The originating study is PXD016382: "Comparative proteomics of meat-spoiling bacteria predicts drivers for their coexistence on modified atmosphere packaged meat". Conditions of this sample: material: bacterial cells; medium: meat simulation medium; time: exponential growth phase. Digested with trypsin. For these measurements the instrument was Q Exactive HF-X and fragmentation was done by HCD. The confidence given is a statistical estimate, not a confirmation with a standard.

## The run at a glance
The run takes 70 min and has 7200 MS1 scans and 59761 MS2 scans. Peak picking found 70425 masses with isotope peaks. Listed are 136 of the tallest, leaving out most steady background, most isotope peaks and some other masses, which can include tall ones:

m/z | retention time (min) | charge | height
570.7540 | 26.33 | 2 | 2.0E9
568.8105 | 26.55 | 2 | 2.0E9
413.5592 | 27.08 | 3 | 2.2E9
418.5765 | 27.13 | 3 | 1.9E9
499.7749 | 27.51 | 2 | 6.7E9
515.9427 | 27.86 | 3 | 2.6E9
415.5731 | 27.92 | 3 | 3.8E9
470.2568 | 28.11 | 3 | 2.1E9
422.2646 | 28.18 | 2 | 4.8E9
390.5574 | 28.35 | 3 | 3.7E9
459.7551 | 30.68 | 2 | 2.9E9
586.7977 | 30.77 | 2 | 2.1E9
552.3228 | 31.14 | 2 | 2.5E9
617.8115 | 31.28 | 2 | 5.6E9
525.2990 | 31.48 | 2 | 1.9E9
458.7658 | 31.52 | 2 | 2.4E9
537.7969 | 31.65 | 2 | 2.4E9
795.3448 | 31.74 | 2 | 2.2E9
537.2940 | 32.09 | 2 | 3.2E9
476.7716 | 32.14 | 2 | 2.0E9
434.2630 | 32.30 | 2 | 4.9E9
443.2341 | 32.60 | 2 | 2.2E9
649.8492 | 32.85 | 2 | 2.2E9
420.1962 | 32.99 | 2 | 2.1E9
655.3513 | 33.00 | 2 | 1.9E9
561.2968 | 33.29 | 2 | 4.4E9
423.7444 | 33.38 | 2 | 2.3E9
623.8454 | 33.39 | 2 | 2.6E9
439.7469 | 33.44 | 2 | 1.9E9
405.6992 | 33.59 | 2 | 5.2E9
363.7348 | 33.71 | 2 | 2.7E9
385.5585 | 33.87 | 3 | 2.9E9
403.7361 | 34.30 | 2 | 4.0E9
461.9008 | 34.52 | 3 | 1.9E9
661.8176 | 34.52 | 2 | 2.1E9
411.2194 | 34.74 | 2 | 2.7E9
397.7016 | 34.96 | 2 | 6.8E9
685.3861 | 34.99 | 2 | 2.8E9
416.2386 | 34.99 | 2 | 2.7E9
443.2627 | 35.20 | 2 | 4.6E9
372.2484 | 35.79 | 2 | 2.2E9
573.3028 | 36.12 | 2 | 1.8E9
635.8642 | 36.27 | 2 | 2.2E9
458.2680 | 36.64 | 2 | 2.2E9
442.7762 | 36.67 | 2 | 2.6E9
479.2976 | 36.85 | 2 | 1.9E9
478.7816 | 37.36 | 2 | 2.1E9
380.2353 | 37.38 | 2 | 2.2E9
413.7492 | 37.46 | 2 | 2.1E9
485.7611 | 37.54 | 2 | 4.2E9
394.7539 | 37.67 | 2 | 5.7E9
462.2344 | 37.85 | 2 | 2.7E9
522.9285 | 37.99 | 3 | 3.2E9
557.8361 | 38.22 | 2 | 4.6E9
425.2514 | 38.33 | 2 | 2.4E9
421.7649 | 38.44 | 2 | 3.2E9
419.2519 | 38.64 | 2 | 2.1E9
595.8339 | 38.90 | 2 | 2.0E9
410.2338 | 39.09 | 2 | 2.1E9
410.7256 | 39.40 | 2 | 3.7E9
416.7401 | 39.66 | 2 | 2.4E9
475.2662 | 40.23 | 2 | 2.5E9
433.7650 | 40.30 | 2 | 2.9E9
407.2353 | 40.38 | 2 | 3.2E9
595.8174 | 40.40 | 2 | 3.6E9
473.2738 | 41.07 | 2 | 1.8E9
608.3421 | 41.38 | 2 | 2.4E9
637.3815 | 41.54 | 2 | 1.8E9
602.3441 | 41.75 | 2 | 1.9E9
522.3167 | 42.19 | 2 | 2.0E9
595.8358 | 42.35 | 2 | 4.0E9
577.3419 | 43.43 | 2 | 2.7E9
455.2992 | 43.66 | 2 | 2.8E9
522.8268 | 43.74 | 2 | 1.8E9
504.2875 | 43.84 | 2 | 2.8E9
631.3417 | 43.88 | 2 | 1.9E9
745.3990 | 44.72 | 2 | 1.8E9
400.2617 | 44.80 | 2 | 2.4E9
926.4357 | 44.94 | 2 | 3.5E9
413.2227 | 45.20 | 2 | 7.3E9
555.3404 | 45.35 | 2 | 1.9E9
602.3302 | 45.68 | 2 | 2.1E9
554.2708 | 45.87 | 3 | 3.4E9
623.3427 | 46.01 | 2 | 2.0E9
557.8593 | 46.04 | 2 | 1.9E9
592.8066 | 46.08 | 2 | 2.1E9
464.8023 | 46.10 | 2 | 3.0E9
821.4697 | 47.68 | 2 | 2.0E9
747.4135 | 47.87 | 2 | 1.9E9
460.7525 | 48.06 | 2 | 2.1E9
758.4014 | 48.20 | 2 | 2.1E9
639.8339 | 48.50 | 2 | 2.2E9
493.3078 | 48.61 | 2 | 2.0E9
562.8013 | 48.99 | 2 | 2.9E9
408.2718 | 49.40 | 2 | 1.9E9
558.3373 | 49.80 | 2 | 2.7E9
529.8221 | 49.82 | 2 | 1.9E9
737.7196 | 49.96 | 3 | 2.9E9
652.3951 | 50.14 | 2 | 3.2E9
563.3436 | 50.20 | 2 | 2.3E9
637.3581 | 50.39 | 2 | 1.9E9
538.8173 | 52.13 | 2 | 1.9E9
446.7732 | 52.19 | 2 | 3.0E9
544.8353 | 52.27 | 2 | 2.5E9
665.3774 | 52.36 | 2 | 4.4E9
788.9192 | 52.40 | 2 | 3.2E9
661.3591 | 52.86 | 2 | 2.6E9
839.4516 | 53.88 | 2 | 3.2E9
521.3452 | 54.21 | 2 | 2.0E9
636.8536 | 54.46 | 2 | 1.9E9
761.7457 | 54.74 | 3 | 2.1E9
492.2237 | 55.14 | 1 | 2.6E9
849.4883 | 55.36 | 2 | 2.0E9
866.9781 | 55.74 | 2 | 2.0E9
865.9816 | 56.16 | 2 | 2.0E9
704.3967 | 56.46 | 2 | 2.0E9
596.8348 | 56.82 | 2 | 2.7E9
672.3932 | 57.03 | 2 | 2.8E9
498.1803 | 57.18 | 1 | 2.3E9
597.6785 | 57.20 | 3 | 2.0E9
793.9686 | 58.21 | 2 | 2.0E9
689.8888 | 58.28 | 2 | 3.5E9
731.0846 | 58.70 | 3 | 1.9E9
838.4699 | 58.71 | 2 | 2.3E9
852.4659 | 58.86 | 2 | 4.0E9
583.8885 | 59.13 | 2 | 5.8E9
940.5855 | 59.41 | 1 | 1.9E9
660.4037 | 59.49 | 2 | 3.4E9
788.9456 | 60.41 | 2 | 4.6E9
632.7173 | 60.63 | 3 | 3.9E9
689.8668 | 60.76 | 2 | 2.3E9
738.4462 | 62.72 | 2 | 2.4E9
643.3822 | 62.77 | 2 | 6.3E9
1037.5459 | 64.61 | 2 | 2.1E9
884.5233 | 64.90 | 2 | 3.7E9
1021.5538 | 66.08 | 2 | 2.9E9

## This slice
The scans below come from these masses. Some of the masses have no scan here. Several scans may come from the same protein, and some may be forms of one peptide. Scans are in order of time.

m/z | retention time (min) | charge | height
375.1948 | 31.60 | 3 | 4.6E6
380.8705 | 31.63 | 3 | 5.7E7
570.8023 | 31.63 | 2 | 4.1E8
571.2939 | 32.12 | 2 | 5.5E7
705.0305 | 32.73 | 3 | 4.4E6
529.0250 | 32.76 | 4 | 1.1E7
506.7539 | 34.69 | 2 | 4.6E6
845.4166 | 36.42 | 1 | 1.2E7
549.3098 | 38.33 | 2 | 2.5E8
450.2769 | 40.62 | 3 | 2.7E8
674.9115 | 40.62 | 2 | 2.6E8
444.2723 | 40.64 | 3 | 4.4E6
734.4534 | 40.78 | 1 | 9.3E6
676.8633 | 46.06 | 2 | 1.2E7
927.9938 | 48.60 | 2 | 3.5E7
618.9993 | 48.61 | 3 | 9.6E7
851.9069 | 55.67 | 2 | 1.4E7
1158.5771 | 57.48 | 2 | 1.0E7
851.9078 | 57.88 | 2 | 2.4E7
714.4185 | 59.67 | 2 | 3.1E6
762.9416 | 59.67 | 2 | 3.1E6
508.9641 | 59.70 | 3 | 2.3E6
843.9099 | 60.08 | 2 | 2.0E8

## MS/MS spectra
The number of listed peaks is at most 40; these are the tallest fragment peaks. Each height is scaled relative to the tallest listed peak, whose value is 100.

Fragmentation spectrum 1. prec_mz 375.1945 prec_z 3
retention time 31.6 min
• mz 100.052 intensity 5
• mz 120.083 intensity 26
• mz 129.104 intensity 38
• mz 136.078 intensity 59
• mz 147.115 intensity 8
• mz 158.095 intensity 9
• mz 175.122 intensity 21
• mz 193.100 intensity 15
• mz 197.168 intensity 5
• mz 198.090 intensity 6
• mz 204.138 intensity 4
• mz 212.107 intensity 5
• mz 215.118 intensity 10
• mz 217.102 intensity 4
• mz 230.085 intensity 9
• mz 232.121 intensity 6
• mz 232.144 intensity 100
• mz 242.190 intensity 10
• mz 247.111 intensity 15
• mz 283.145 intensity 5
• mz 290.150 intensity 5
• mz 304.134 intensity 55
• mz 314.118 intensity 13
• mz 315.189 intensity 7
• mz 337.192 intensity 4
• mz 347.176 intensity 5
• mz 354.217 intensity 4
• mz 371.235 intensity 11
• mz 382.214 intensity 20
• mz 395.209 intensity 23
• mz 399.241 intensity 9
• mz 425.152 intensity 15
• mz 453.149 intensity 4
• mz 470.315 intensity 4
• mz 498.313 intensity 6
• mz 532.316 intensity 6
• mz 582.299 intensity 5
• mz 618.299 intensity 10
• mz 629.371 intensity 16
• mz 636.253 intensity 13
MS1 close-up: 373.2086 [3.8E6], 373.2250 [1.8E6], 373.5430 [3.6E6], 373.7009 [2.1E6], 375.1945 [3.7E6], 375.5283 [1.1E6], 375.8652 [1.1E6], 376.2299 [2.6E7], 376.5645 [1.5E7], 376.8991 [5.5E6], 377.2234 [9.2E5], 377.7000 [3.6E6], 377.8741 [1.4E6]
Peak labels:
y1 +R: 175.122
y2 +G: 232.144
y3 +Y: 395.209
b2 +KL: 242.190
b3 +E: 371.235
b5 +NN[Ammonia-loss]: 582.299
y1-NH3: 158.095
y2-NH3: 215.118
F immonium: 120.083
Y immonium: 136.078
Putative peptide: KLENN[Ammonia-loss]FYGR (prob. 0.35) or KLEN[Ammonia-loss]NFYGR (prob. 0.35)
Localization is not certain.
Protein: Acetolactate synthase AlsS (CNY62_11360, A0A1D2LI52), if the peptide is right

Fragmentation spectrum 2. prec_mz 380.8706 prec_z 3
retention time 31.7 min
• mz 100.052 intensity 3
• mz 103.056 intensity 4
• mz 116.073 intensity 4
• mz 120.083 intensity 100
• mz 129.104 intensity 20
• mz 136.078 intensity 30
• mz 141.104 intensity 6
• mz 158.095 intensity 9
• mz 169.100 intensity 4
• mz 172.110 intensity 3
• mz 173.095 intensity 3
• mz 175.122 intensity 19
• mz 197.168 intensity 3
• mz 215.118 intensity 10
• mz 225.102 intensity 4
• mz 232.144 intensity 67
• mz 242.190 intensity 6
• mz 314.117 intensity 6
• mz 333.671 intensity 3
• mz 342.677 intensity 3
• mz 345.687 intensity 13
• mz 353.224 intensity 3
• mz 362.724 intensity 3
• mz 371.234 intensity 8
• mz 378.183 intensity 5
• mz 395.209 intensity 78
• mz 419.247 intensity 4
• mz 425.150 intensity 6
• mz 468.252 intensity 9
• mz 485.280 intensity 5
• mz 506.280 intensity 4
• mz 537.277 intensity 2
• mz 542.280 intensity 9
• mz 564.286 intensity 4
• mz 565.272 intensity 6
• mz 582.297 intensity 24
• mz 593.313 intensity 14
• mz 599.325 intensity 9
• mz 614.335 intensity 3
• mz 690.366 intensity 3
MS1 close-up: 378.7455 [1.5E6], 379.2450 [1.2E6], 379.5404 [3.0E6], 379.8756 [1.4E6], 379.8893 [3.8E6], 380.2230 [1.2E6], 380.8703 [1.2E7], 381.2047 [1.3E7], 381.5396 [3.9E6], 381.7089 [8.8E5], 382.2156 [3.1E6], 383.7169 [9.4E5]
Peak labels:
y1 +R: 175.122
y2 +G: 232.144
y3 +Y: 395.209
y4 +F: 542.280
b2 +KL: 242.190
b3 +E: 371.234
b4 +N: 485.280
b5 +N: 599.325
y1-NH3: 158.095
y2-NH3: 215.118
y3-NH3: 378.183
b3-H2O: 353.224
b4-NH3: 468.252
b5-NH3: 582.297
F immonium: 120.083
Y immonium: 136.078
Putative peptide: KLENNFYGR (prob. 0.99)
Protein: Acetolactate synthase AlsS (CNY62_11360, A0A1D2LI52)

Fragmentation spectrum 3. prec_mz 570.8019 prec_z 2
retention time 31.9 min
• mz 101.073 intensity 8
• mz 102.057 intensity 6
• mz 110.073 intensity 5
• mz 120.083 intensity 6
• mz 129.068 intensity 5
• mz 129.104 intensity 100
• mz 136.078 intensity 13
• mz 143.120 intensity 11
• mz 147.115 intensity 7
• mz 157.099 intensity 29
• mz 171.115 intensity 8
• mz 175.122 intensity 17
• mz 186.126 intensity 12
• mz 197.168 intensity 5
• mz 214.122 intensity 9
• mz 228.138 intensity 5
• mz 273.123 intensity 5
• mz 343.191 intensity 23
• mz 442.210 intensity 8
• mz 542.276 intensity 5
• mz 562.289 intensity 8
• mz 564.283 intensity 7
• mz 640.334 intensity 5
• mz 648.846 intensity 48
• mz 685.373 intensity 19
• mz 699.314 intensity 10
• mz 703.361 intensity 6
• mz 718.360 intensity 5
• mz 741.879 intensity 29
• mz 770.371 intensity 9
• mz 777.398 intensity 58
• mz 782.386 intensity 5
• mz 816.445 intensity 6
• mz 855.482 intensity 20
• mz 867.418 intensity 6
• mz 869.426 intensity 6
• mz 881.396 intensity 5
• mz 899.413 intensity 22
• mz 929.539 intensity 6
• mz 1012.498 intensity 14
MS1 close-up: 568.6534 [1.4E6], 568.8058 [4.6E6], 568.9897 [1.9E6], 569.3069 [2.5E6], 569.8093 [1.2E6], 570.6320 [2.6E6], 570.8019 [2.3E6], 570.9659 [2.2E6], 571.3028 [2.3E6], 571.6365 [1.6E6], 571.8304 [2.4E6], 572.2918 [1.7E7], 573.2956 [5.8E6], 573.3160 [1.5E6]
Peak labels:
y1 +R: 175.122
y4 +FYG: 542.276
y6 +NN: 770.371
y7 +E: 899.413
y8 +L: 1012.498
y7-H2O: 881.396
prec-NH3++: 562.289
E immonium: 102.057
F immonium: 120.083
Y immonium: 136.078
Putative peptide: KLENNFYGR (prob. 0.99)
Protein: Acetolactate synthase AlsS (CNY62_11360, A0A1D2LI52)

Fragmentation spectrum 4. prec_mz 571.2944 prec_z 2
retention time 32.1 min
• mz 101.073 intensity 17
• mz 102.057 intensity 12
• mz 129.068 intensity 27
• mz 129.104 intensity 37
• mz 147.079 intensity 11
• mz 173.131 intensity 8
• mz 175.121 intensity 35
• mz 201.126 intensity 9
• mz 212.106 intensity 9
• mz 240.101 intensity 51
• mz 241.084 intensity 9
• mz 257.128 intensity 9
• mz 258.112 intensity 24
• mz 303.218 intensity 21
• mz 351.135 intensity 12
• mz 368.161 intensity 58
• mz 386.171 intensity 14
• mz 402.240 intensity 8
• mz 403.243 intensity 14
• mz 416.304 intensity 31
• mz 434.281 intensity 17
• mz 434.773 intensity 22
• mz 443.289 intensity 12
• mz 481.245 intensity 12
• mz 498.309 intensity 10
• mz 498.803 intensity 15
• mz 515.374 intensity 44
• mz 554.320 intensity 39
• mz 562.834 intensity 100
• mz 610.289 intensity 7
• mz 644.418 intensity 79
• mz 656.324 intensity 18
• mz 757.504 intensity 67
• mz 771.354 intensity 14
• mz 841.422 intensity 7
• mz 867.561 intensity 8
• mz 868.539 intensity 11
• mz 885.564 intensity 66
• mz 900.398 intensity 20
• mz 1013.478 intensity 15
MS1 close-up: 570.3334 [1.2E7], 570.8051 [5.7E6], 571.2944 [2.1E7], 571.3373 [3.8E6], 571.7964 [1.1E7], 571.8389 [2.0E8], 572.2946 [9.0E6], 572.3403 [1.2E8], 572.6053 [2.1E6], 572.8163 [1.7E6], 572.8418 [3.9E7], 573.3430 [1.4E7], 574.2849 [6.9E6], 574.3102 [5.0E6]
Relative to scan 3, this peptide measures about 0.98 Da heavier. The peaks in common include that scan's y1. Shifted by that mass: scan 3's y6 to 771.354, y7 to 900.398, y8 to 1013.478.
Peak labels:
y1 +R: 175.121
y5: 656.324
y6 +N[Deamidated]: 771.354
y7 +E: 900.398
y8 +L: 1013.478
E immonium: 102.057
Putative peptide: KLEN[Deamidated]NFYGR (prob. 0.90)
Protein: Acetolactate synthase AlsS (CNY62_11360, A0A1D2LI52)

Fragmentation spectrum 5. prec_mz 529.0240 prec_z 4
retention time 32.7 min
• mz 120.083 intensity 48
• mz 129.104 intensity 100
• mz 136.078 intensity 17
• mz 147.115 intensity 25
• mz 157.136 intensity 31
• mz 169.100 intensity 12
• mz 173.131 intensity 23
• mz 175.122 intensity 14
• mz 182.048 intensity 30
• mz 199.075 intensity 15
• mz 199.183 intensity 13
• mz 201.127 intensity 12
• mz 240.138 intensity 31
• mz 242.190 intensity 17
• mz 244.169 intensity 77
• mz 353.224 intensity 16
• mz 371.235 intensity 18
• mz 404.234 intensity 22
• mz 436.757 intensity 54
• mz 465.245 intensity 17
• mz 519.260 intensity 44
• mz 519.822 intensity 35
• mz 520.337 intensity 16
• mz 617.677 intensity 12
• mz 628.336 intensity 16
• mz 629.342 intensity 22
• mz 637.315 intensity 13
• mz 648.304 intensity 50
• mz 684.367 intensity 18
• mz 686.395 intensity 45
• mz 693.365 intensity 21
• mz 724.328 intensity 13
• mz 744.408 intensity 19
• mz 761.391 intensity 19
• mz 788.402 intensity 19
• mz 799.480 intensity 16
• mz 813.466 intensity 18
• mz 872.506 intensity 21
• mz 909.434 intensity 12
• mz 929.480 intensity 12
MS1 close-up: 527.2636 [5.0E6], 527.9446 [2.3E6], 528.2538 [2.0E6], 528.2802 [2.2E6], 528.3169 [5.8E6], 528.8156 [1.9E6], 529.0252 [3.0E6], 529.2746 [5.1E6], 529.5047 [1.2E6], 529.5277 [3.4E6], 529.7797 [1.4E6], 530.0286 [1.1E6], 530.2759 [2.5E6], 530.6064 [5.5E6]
Peak labels:
y1 +R: 175.122
y3 +QT: 404.234
y4 +D: 519.260
y5 +E: 648.304
y6 +L: 761.391
y8 +PA: 929.480
y8++: 465.245
y16+++: 617.677
b2-CH4SO: 199.075
Putative peptide: DM[Oxidation]QNNRPIKAPALEDQTR (prob. 0.90)
Protein: Acetolactate synthase AlsS (CNY62_11360, A0A1D2LI52)

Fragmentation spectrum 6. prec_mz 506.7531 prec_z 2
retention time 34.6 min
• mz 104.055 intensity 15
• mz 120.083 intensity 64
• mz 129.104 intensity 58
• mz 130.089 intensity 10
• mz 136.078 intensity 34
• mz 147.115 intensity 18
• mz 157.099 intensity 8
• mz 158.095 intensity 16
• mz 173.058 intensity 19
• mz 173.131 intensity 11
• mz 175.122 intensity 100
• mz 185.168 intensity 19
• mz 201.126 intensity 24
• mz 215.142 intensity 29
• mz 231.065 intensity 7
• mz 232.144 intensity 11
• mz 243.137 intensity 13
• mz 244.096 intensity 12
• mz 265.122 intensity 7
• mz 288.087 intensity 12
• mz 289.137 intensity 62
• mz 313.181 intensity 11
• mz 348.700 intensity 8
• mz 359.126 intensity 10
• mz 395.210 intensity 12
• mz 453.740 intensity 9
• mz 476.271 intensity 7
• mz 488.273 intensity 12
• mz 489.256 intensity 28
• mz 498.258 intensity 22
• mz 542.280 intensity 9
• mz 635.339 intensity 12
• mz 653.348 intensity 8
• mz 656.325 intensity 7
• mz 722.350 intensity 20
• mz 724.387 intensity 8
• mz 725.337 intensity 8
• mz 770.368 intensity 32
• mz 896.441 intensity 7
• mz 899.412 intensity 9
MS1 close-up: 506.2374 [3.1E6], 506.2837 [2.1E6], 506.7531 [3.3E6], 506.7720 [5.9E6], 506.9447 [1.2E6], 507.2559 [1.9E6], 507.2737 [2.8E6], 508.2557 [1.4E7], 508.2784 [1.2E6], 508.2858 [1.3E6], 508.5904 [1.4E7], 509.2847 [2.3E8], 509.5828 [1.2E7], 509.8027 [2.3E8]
Relative to scan 3, the neutral mass is about 128.10 Da lighter. The peaks in common include that scan's y1, y4, y6 and y7.
Peak labels:
y1 +R: 175.122
y2 +G: 232.144
y3 +Y: 395.210
y4 +F: 542.280
y5 +N: 656.325
y6 +N: 770.368
y7 +E: 899.412
b2 +LE: 243.137
y1-NH3: 158.095
a2: 215.142
EN internal: 244.096
F immonium: 120.083
Y immonium: 136.078
Putative peptide: LENNFYGR (prob. 0.99)
Protein: Acetolactate synthase AlsS (CNY62_11360, A0A1D2LI52)

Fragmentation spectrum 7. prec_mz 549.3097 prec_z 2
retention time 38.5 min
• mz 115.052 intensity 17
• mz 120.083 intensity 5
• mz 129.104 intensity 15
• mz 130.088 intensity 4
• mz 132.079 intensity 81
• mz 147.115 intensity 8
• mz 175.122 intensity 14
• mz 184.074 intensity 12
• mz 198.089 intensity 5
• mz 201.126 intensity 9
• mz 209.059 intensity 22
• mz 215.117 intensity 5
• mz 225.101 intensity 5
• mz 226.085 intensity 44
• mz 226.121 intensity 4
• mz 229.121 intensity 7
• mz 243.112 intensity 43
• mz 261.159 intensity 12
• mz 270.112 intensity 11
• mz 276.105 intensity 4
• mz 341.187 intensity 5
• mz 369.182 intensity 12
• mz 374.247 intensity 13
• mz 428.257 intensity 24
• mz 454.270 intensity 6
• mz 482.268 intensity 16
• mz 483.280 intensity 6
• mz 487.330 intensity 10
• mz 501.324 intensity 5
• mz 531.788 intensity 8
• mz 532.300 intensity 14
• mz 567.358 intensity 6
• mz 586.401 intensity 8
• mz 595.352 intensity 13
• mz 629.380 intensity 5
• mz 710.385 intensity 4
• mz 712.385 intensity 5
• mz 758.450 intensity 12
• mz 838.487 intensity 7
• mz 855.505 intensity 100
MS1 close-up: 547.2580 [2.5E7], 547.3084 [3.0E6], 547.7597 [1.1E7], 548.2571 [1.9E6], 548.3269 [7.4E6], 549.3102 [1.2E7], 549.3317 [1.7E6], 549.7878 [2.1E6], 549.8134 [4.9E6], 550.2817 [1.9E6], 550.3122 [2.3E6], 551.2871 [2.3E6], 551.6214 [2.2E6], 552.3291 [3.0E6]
Peak labels:
y1 +K: 147.115
y2 +N: 261.159
y3 +L: 374.247
y4 +L: 487.330
y5 +V: 586.401
y7 +GD: 758.450
y8 +P: 855.505
y8++: 428.257
b2 +NQ: 243.112
y1-H2O: 129.104
y1-NH3: 130.088
y8-NH3: 838.487
y9-H2O++: 483.280
b2-H2O: 225.101
b2-NH3: 226.085
a2: 215.117
QP internal: 226.121
PGD internal: 270.112
PGDV internal: 369.182
PGDVL internal: 482.268
PGDVLL internal: 595.352
Putative peptide: NQPGDVLLNK (prob. 0.99)
Protein: Acetolactate synthase AlsS (CNY62_11360, A0A1D2LI52)

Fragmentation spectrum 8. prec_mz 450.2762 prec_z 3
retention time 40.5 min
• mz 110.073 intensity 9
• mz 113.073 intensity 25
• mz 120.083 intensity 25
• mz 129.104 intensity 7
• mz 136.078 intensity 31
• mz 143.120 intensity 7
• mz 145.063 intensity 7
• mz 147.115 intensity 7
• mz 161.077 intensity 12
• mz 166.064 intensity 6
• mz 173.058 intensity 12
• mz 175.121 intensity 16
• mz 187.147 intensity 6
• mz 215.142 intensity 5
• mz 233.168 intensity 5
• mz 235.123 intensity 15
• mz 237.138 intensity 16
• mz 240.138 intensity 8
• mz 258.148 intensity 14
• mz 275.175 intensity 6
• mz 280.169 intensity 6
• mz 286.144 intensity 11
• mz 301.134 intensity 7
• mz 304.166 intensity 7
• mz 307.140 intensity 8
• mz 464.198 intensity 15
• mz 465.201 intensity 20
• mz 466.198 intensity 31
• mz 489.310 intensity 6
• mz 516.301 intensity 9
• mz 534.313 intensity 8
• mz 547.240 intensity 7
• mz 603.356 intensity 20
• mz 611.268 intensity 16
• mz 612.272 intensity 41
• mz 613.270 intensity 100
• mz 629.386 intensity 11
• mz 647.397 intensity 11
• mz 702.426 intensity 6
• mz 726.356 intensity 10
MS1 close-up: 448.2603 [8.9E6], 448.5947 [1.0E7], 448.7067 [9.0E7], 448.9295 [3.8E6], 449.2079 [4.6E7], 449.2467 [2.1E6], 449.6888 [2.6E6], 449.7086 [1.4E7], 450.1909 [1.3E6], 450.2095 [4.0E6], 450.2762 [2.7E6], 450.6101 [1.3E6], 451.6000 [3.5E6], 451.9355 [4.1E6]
Peak labels:
y1 +K: 147.115
y2 +Q: 275.175
y4 +TL: 489.310
y5 +N: 603.356
y6 +V: 702.426
b2 +VH: 237.138
b5 +PVT: 534.313
b6 +L: 647.397
y1-H2O: 129.104
y2-NH3: 258.148
b5-H2O: 516.301
b6-H2O: 629.386
H immonium: 110.073
Putative peptide: VHPVTLVNTLQK (prob. 0.99)
Protein: Acetolactate synthase AlsS (CNY62_11360, A0A1D2LI52)

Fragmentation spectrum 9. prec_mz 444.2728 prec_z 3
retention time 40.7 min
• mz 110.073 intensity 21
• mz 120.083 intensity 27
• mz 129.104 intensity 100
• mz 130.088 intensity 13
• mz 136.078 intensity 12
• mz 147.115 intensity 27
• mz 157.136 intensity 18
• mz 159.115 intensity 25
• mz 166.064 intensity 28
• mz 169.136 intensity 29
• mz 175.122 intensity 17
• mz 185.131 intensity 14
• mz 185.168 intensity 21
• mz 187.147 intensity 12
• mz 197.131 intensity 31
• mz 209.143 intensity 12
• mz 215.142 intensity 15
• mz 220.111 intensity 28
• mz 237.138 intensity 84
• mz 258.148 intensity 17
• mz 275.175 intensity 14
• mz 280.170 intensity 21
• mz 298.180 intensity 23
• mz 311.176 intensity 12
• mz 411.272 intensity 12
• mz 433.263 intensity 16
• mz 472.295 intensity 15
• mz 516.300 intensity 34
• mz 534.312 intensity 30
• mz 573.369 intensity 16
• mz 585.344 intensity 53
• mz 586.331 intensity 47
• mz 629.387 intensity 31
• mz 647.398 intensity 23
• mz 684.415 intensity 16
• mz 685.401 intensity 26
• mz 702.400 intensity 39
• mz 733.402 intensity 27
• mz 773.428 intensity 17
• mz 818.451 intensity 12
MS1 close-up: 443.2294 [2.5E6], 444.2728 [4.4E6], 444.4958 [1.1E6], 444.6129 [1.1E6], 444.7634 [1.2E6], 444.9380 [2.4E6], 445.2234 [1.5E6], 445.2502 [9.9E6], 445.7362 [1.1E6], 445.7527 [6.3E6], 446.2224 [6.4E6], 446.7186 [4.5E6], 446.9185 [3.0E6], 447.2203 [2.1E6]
Relative to scan 8, this peptide measures about 18.01 Da lighter. The peaks in common include scan 8's b2, b5, b6, y1 and y2. Moved by the same mass: that scan's y5 to 585.344, y6 to 684.415.
Peak labels:
y1 +K: 147.115
y2 +Q: 275.175
y5 +NT[Dehydrated]L: 585.344
y6 +V: 684.415
b2 +VH: 237.138
b4 +PV: 433.263
b5 +T: 534.312
b6 +L: 647.398
y1-H2O: 129.104
y1-NH3: 130.088
y2-NH3: 258.148
b5-H2O: 516.300
b6-H2O: 629.387
a2: 209.143
PVT-H2O internal: 280.170
PVT internal: 298.180
NT[Dehydrated]L internal: 311.176
H immonium: 110.073
Putative peptide: VHPVTLVNT[Dehydrated]LQK (prob. 0.85)
Protein: Acetolactate synthase AlsS (CNY62_11360, A0A1D2LI52)

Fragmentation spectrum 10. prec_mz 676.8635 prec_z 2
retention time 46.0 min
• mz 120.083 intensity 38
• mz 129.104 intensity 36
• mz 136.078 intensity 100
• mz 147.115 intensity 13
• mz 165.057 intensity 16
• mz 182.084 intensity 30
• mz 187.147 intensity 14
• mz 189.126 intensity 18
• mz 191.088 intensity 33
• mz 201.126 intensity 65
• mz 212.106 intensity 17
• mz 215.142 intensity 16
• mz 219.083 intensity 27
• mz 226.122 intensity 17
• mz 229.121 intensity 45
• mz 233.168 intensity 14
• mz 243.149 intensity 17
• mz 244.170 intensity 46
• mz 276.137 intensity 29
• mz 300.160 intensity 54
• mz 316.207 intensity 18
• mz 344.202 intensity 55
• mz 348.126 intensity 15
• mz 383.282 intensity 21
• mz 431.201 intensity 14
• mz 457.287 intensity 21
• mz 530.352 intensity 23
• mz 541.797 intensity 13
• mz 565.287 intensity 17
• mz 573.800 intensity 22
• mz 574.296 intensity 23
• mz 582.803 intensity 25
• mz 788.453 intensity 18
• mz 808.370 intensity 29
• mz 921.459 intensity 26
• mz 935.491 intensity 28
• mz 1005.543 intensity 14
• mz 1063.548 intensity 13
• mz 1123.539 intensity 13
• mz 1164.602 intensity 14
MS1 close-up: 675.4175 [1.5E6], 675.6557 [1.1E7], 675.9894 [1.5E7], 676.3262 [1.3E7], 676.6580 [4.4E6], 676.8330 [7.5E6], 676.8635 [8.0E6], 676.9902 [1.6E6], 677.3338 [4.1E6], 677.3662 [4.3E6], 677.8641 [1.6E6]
Peak labels:
y2 +LG: 189.126
b3 +RLL: 383.282
b4 +F: 530.352
b7 +SNG: 788.453
b8 +M[Oxidation]: 935.491
b9 +Q: 1063.548
b10 +T: 1164.602
b10++: 582.803
b10-H2O++: 573.800
b10-NH3++: 574.296
F immonium: 120.083
Putative peptide: RLLFSNGM[Oxidation]QTLG (prob. 0.99)
Protein: Acetolactate synthase AlsS (CNY62_11360, A0A1D2LI52)

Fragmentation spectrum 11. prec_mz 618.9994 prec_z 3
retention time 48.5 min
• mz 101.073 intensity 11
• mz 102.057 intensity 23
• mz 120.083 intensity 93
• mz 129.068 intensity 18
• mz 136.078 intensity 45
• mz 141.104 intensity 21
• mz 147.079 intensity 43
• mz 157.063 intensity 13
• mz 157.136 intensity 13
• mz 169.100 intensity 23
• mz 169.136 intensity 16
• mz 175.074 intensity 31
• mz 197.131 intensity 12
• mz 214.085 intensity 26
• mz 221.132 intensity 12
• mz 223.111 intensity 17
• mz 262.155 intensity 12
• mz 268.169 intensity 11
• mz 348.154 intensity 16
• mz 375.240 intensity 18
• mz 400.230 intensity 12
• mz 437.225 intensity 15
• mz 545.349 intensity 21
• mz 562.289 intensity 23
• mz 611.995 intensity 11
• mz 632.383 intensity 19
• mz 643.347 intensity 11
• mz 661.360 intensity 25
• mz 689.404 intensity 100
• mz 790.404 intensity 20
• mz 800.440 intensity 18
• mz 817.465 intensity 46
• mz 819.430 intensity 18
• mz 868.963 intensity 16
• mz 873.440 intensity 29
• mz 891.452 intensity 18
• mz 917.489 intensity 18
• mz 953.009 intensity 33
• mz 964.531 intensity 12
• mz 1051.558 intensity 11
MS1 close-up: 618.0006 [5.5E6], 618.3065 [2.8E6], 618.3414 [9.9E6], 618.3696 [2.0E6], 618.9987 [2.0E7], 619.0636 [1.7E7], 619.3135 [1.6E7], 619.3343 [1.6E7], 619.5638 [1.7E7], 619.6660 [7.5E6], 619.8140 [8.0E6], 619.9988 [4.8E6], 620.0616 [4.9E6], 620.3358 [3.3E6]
Peak labels:
y2 +SR: 262.155
y3 +I: 375.240
y5 +GI: 545.349
y6 +S: 632.383
y7 +G: 689.404
y8 +Q: 817.465
y9 +F: 964.531
b5: 562.289
b6 +V: 661.360
b7 +E: 790.404
b8 +T: 891.452
y8-NH3: 800.440
y8-H2O++: 400.230
b3-H2O: 348.154
b4-H2O++: 223.111
b6-H2O: 643.347
b8-H2O: 873.440
b8-H2O++: 437.225
PV-CO internal: 169.136
PV internal: 197.131
Q immonium: 101.073
E immonium: 102.057
F immonium: 120.083
Putative peptide: HPMPVVETFQGSGIISR (prob. 0.99)
Protein: Acetolactate synthase AlsS (CNY62_11360, A0A1D2LI52)

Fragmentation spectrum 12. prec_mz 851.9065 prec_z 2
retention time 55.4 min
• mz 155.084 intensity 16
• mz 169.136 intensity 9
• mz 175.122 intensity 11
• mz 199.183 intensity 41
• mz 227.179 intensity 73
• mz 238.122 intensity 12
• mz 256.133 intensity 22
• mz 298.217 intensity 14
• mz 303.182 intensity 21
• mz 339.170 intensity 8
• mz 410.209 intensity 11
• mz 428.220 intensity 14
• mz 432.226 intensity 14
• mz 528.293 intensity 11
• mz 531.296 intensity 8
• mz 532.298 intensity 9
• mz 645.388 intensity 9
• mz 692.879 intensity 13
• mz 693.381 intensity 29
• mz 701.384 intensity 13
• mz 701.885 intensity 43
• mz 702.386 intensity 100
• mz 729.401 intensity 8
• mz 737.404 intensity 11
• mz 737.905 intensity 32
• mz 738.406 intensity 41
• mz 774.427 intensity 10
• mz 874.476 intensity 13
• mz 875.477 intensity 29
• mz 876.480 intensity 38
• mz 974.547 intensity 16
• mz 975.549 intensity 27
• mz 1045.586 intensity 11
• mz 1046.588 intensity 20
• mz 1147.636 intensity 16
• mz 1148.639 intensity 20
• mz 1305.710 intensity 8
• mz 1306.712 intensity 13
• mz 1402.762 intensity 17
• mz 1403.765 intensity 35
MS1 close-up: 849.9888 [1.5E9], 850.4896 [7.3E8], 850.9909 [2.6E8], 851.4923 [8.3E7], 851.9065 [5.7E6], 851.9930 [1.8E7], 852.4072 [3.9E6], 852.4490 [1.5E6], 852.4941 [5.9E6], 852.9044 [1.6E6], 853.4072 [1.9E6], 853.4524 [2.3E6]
Peak labels: -
Putative peptide: LGPVDFAM[Oxidation]YAESMGAK (prob. 0.45) or LGPVDFAMYAESM[Oxidation]GAK (prob. 0.10)
Localization is not certain.
Protein: Acetolactate synthase AlsS (CNY62_11360, A0A1D2LI52), if the peptide is right

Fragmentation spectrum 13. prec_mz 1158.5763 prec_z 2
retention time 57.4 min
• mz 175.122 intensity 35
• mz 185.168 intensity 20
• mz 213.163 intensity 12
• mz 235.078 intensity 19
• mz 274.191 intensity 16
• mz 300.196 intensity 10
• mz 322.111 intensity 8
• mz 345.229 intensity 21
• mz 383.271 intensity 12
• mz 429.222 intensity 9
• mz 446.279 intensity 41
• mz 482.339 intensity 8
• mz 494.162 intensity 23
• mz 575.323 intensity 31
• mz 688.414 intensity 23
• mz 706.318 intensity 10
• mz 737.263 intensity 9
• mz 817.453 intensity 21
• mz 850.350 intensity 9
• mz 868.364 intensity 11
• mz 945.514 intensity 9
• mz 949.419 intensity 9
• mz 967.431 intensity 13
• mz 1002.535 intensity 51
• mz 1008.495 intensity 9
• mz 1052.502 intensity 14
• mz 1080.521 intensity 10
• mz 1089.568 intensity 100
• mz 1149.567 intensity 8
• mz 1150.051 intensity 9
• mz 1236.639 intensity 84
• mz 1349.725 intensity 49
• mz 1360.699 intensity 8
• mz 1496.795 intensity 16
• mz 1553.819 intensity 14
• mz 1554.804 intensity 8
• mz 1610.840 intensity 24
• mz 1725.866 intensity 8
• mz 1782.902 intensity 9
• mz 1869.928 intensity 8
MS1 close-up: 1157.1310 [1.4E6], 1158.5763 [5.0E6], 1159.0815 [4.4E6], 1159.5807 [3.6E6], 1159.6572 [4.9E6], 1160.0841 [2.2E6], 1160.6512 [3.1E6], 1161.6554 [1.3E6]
Peak labels:
y1 +R: 175.122
y2 +V: 274.191
y3 +A: 345.229
y4 +T: 446.279
y5 +E: 575.323
y6 +L: 688.414
y7 +E: 817.453
y8 +Q: 945.514
y9 +G: 1002.535
y10 +S: 1089.568
y11 +F: 1236.639
y12 +L: 1349.725
y13 +F: 1496.795
y14 +G: 1553.819
y15 +G: 1610.840
y16 +D: 1725.866
y17 +G: 1782.902
y18 +S: 1869.928
y20++ +SM[Oxidation]: 1052.502
b2 +VI: 213.163
b3 +S: 300.196
b7: 706.318
b10 +GGF: 967.431
b11 +L: 1080.521
b4-H2O: 429.222
b10-H2O: 949.419
a2: 185.168
prec-H2O++: 1149.567
SM[Oxidation] internal: 235.078
SM[Oxidation]S internal: 322.111
Putative peptide: VISM[Oxidation]SGDGGFLFSGQELETAVR (prob. 0.99)
Protein: Acetolactate synthase AlsS (CNY62_11360, A0A1D2LI52)

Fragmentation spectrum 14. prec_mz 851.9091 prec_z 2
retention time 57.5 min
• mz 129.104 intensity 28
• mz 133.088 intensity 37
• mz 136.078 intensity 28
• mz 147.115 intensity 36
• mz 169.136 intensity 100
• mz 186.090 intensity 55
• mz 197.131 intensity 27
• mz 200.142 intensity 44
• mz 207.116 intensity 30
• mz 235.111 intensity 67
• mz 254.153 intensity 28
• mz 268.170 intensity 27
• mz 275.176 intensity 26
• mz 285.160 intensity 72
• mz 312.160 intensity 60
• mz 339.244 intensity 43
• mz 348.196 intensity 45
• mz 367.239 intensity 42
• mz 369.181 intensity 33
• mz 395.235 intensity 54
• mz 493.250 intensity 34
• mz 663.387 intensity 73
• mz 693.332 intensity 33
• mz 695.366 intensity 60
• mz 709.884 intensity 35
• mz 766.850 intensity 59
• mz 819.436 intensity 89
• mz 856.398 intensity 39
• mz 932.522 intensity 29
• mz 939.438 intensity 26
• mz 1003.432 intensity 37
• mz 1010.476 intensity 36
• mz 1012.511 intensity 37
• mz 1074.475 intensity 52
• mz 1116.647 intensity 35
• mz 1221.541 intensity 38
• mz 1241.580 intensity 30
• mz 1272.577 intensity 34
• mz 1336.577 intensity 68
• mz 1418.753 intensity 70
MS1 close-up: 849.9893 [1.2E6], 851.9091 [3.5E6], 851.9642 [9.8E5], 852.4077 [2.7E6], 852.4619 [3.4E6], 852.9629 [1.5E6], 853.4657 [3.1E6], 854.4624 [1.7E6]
Peak labels:
y1 +K: 147.115
y3 +GA: 275.176
y5 +SM: 493.250
y7 +AE: 693.332
y8 +Y: 856.398
y9 +M[Oxidation]: 1003.432
y10 +A: 1074.475
y11 +F: 1221.541
y12 +D: 1336.577
y14++ +PV: 766.850
b3 +LGP: 268.170
b4 +V: 367.239
b9: 1010.476
y1-H2O: 129.104
y2-H2O: 200.142
y9-CH4SO: 939.438
y12-CH4SO: 1272.577
a4: 339.244
GPV internal: 254.153
PVD internal: 312.160
GPVD internal: 369.181
Y immonium: 136.078
Putative peptide: LGPVDFAM[Oxidation]YAESMGAK (prob. 0.99)
Protein: Acetolactate synthase AlsS (CNY62_11360, A0A1D2LI52)

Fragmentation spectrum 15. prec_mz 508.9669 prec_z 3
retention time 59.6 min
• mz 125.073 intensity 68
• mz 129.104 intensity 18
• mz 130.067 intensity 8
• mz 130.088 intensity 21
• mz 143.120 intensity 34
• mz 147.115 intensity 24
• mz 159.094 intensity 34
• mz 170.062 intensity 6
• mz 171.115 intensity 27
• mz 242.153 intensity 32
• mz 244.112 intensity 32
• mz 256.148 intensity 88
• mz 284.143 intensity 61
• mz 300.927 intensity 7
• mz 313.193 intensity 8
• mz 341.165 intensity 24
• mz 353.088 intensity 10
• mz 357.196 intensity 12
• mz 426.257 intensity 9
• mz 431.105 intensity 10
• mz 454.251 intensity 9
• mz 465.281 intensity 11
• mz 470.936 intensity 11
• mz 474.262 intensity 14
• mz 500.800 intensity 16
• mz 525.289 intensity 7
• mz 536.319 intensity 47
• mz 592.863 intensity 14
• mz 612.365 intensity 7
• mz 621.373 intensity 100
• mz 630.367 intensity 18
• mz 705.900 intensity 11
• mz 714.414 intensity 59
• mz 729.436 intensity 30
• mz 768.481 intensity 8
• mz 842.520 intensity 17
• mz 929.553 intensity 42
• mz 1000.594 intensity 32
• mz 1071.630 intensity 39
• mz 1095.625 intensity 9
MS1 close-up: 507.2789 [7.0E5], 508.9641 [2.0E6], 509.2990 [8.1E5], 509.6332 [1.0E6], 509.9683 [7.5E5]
Peak labels:
y1 +K: 147.115
y4 +PTE: 474.262
y5 +R: 630.367
y6 +V: 729.436
y7 +L: 842.520
y8 +S: 929.553
y8++: 465.281
y9 +A: 1000.594
y9++: 500.800
y10 +A: 1071.630
y10++: 536.319
y11++ +I: 592.863
y12++ +G: 621.373
y13++ +W: 714.414
b2 +PW: 284.143
b3 +G: 341.165
b4 +I: 454.251
b5 +A: 525.289
y1-H2O: 129.104
y1-NH3: 130.088
y12-H2O++: 612.365
y13-NH3++: 705.900
a2: 256.148
a4: 426.257
GI-CO internal: 143.120
GI internal: 171.115
GIA internal: 242.153
WG internal: 244.112
GIAA internal: 313.193
WGI internal: 357.196
W immonium: 159.094
Putative peptide: PWGIAASLVRPTEK (prob. 0.99)
Protein: Acetolactate synthase AlsS (CNY62_11360, A0A1D2LI52)

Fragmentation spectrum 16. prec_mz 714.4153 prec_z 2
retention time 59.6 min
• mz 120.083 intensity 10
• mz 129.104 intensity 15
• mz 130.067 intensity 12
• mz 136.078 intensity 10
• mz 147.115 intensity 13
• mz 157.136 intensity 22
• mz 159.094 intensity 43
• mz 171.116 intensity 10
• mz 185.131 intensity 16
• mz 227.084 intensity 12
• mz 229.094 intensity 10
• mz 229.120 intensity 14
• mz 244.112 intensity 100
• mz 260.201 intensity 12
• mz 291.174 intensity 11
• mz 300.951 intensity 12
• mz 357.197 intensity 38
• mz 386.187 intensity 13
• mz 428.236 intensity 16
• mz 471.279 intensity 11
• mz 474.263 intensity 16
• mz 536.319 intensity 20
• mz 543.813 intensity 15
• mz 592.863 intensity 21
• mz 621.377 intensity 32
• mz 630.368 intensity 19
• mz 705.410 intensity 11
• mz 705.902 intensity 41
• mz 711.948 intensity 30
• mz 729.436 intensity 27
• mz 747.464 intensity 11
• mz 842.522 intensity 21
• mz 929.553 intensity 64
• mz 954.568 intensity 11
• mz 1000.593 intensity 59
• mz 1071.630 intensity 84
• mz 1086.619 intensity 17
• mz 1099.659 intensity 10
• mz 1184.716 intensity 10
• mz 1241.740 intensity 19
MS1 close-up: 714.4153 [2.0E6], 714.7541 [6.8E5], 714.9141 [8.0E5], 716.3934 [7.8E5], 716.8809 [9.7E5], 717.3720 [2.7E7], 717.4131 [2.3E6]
Against scan 15, the neutral mass is about 97.06 Da lighter. Recurring here: that scan's y6, y7, y8, y9, y10, y10++, y11++ and y12++. Shifted by that mass: scan 15's b4 to 357.197 (b3 here), b5 to 428.236 (b4 here).
Peak labels:
y1 +K: 147.115
y4 +PTE: 474.263
y5 +R: 630.368
y6 +V: 729.436
y7 +L: 842.522
y8 +S: 929.553
y9 +A: 1000.593
y10 +A: 1071.630
y10++: 536.319
y11 +I: 1184.716
y11++: 592.863
y12 +G: 1241.740
y12++: 621.377
b2 +WG: 244.112
b3 +I: 357.197
b4 +A: 428.236
b9: 954.568
y1-H2O: 129.104
prec-H2O++: 705.410
prec-NH3++: 705.902
IA-CO internal: 157.136
GI internal: 171.116
IA internal: 185.131
W immonium: 159.094
Putative peptide: WGIAASLVRPTEK (prob. 0.99)
Protein: Acetolactate synthase AlsS (CNY62_11360, A0A1D2LI52)

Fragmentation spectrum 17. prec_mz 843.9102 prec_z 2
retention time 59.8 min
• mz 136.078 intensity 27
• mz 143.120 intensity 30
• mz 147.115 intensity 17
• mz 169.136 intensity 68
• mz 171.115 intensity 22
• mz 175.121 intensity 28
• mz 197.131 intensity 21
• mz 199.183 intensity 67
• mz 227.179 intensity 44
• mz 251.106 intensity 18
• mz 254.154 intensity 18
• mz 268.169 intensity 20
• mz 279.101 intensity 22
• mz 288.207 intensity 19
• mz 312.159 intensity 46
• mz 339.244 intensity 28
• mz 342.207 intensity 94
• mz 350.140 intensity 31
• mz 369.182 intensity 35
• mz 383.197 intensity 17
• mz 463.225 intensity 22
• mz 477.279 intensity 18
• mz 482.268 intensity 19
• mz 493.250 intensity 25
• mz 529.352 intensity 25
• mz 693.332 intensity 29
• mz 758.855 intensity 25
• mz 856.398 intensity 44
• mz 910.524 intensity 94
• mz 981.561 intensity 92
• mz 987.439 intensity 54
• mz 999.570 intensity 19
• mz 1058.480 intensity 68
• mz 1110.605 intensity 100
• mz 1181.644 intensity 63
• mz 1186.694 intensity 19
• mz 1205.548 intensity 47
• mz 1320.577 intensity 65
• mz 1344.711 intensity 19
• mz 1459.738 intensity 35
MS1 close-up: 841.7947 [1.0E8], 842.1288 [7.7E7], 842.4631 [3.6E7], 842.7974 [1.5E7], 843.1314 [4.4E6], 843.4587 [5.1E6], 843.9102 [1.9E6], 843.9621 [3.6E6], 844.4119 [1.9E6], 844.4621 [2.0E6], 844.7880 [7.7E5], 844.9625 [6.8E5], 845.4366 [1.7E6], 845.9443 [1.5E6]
Relative to scan 14, this peptide measures about 16.00 Da lighter. Recurring here: scan 14's b3, y1, y5, y7 and y8. Shifted by that mass, divided by the ion's charge: that scan's y9 to 987.439, y10 to 1058.480, y11 to 1205.548, y12 to 1320.577, y14++ to 758.855.
Peak labels:
y1 +K: 147.115
y5: 493.250
y7 +AE: 693.332
y8 +Y: 856.398
y9 +M: 987.439
y10 +A: 1058.480
y11 +F: 1205.548
y12 +D: 1320.577
y14++ +PV: 758.855
b2 +LG: 171.115
b3 +P: 268.169
b5 +VD: 482.268
a2: 143.120
GPV internal: 254.154
PVD internal: 312.159
GPVD internal: 369.182
Y immonium: 136.078
Putative peptide: LGPVDFAMYAESMGAK (prob. 0.99)
Protein: Acetolactate synthase AlsS (CNY62_11360, A0A1D2LI52)

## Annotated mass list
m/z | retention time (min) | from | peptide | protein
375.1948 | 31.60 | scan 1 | KLENN[Ammonia-loss]FYGR (only a guess) | Acetolactate synthase AlsS (A0A1D2LI52), if the peptide is right
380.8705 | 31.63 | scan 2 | KLENNFYGR | Acetolactate synthase AlsS (A0A1D2LI52)
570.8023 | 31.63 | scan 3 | KLENNFYGR | Acetolactate synthase AlsS (A0A1D2LI52)
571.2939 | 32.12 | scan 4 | KLEN[Deamidated]NFYGR | Acetolactate synthase AlsS (A0A1D2LI52)
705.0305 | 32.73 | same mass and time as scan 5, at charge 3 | DM[Oxidation]QNNRPIKAPALEDQTR | Acetolactate synthase AlsS (A0A1D2LI52)
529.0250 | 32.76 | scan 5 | DM[Oxidation]QNNRPIKAPALEDQTR | Acetolactate synthase AlsS (A0A1D2LI52)
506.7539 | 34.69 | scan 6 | LENNFYGR | Acetolactate synthase AlsS (A0A1D2LI52)
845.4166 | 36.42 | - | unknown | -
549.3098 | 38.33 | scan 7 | NQPGDVLLNK | Acetolactate synthase AlsS (A0A1D2LI52)
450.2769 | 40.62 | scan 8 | VHPVTLVNTLQK | Acetolactate synthase AlsS (A0A1D2LI52)
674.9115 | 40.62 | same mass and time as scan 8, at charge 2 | VHPVTLVNTLQK | Acetolactate synthase AlsS (A0A1D2LI52)
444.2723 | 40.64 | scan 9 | VHPVTLVNT[Dehydrated]LQK | Acetolactate synthase AlsS (A0A1D2LI52)
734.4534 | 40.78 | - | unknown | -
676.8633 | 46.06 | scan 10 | RLLFSNGM[Oxidation]QTLG | Acetolactate synthase AlsS (A0A1D2LI52)
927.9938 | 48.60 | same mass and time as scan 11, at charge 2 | HPMPVVETFQGSGIISR | Acetolactate synthase AlsS (A0A1D2LI52)
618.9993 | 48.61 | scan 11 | HPMPVVETFQGSGIISR | Acetolactate synthase AlsS (A0A1D2LI52)
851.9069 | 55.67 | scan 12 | LGPVDFAM[Oxidation]YAESMGAK (only a guess) | Acetolactate synthase AlsS (A0A1D2LI52), if the peptide is right
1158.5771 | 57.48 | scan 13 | VISM[Oxidation]SGDGGFLFSGQELETAVR | Acetolactate synthase AlsS (A0A1D2LI52)
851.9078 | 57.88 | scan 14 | LGPVDFAM[Oxidation]YAESMGAK | Acetolactate synthase AlsS (A0A1D2LI52)
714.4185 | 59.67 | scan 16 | WGIAASLVRPTEK | Acetolactate synthase AlsS (A0A1D2LI52)
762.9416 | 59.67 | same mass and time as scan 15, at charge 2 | PWGIAASLVRPTEK | Acetolactate synthase AlsS (A0A1D2LI52)
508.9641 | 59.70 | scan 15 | PWGIAASLVRPTEK | Acetolactate synthase AlsS (A0A1D2LI52)
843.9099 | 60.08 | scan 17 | LGPVDFAMYAESMGAK | Acetolactate synthase AlsS (A0A1D2LI52)

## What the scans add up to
- Scans 2, 3, 4, 5, 6, 7, 8, 9, 10, 11, 13, 14, 15, 16 and 17: 11 peptides of Acetolactate synthase AlsS (CNY62_11360, A0A1D2LI52). These scans cover residues 236-261, 267-276, 356-385, 415-426, 430-465 and 499-514 of its 562 residues. Scans 1 and 12 may belong here too.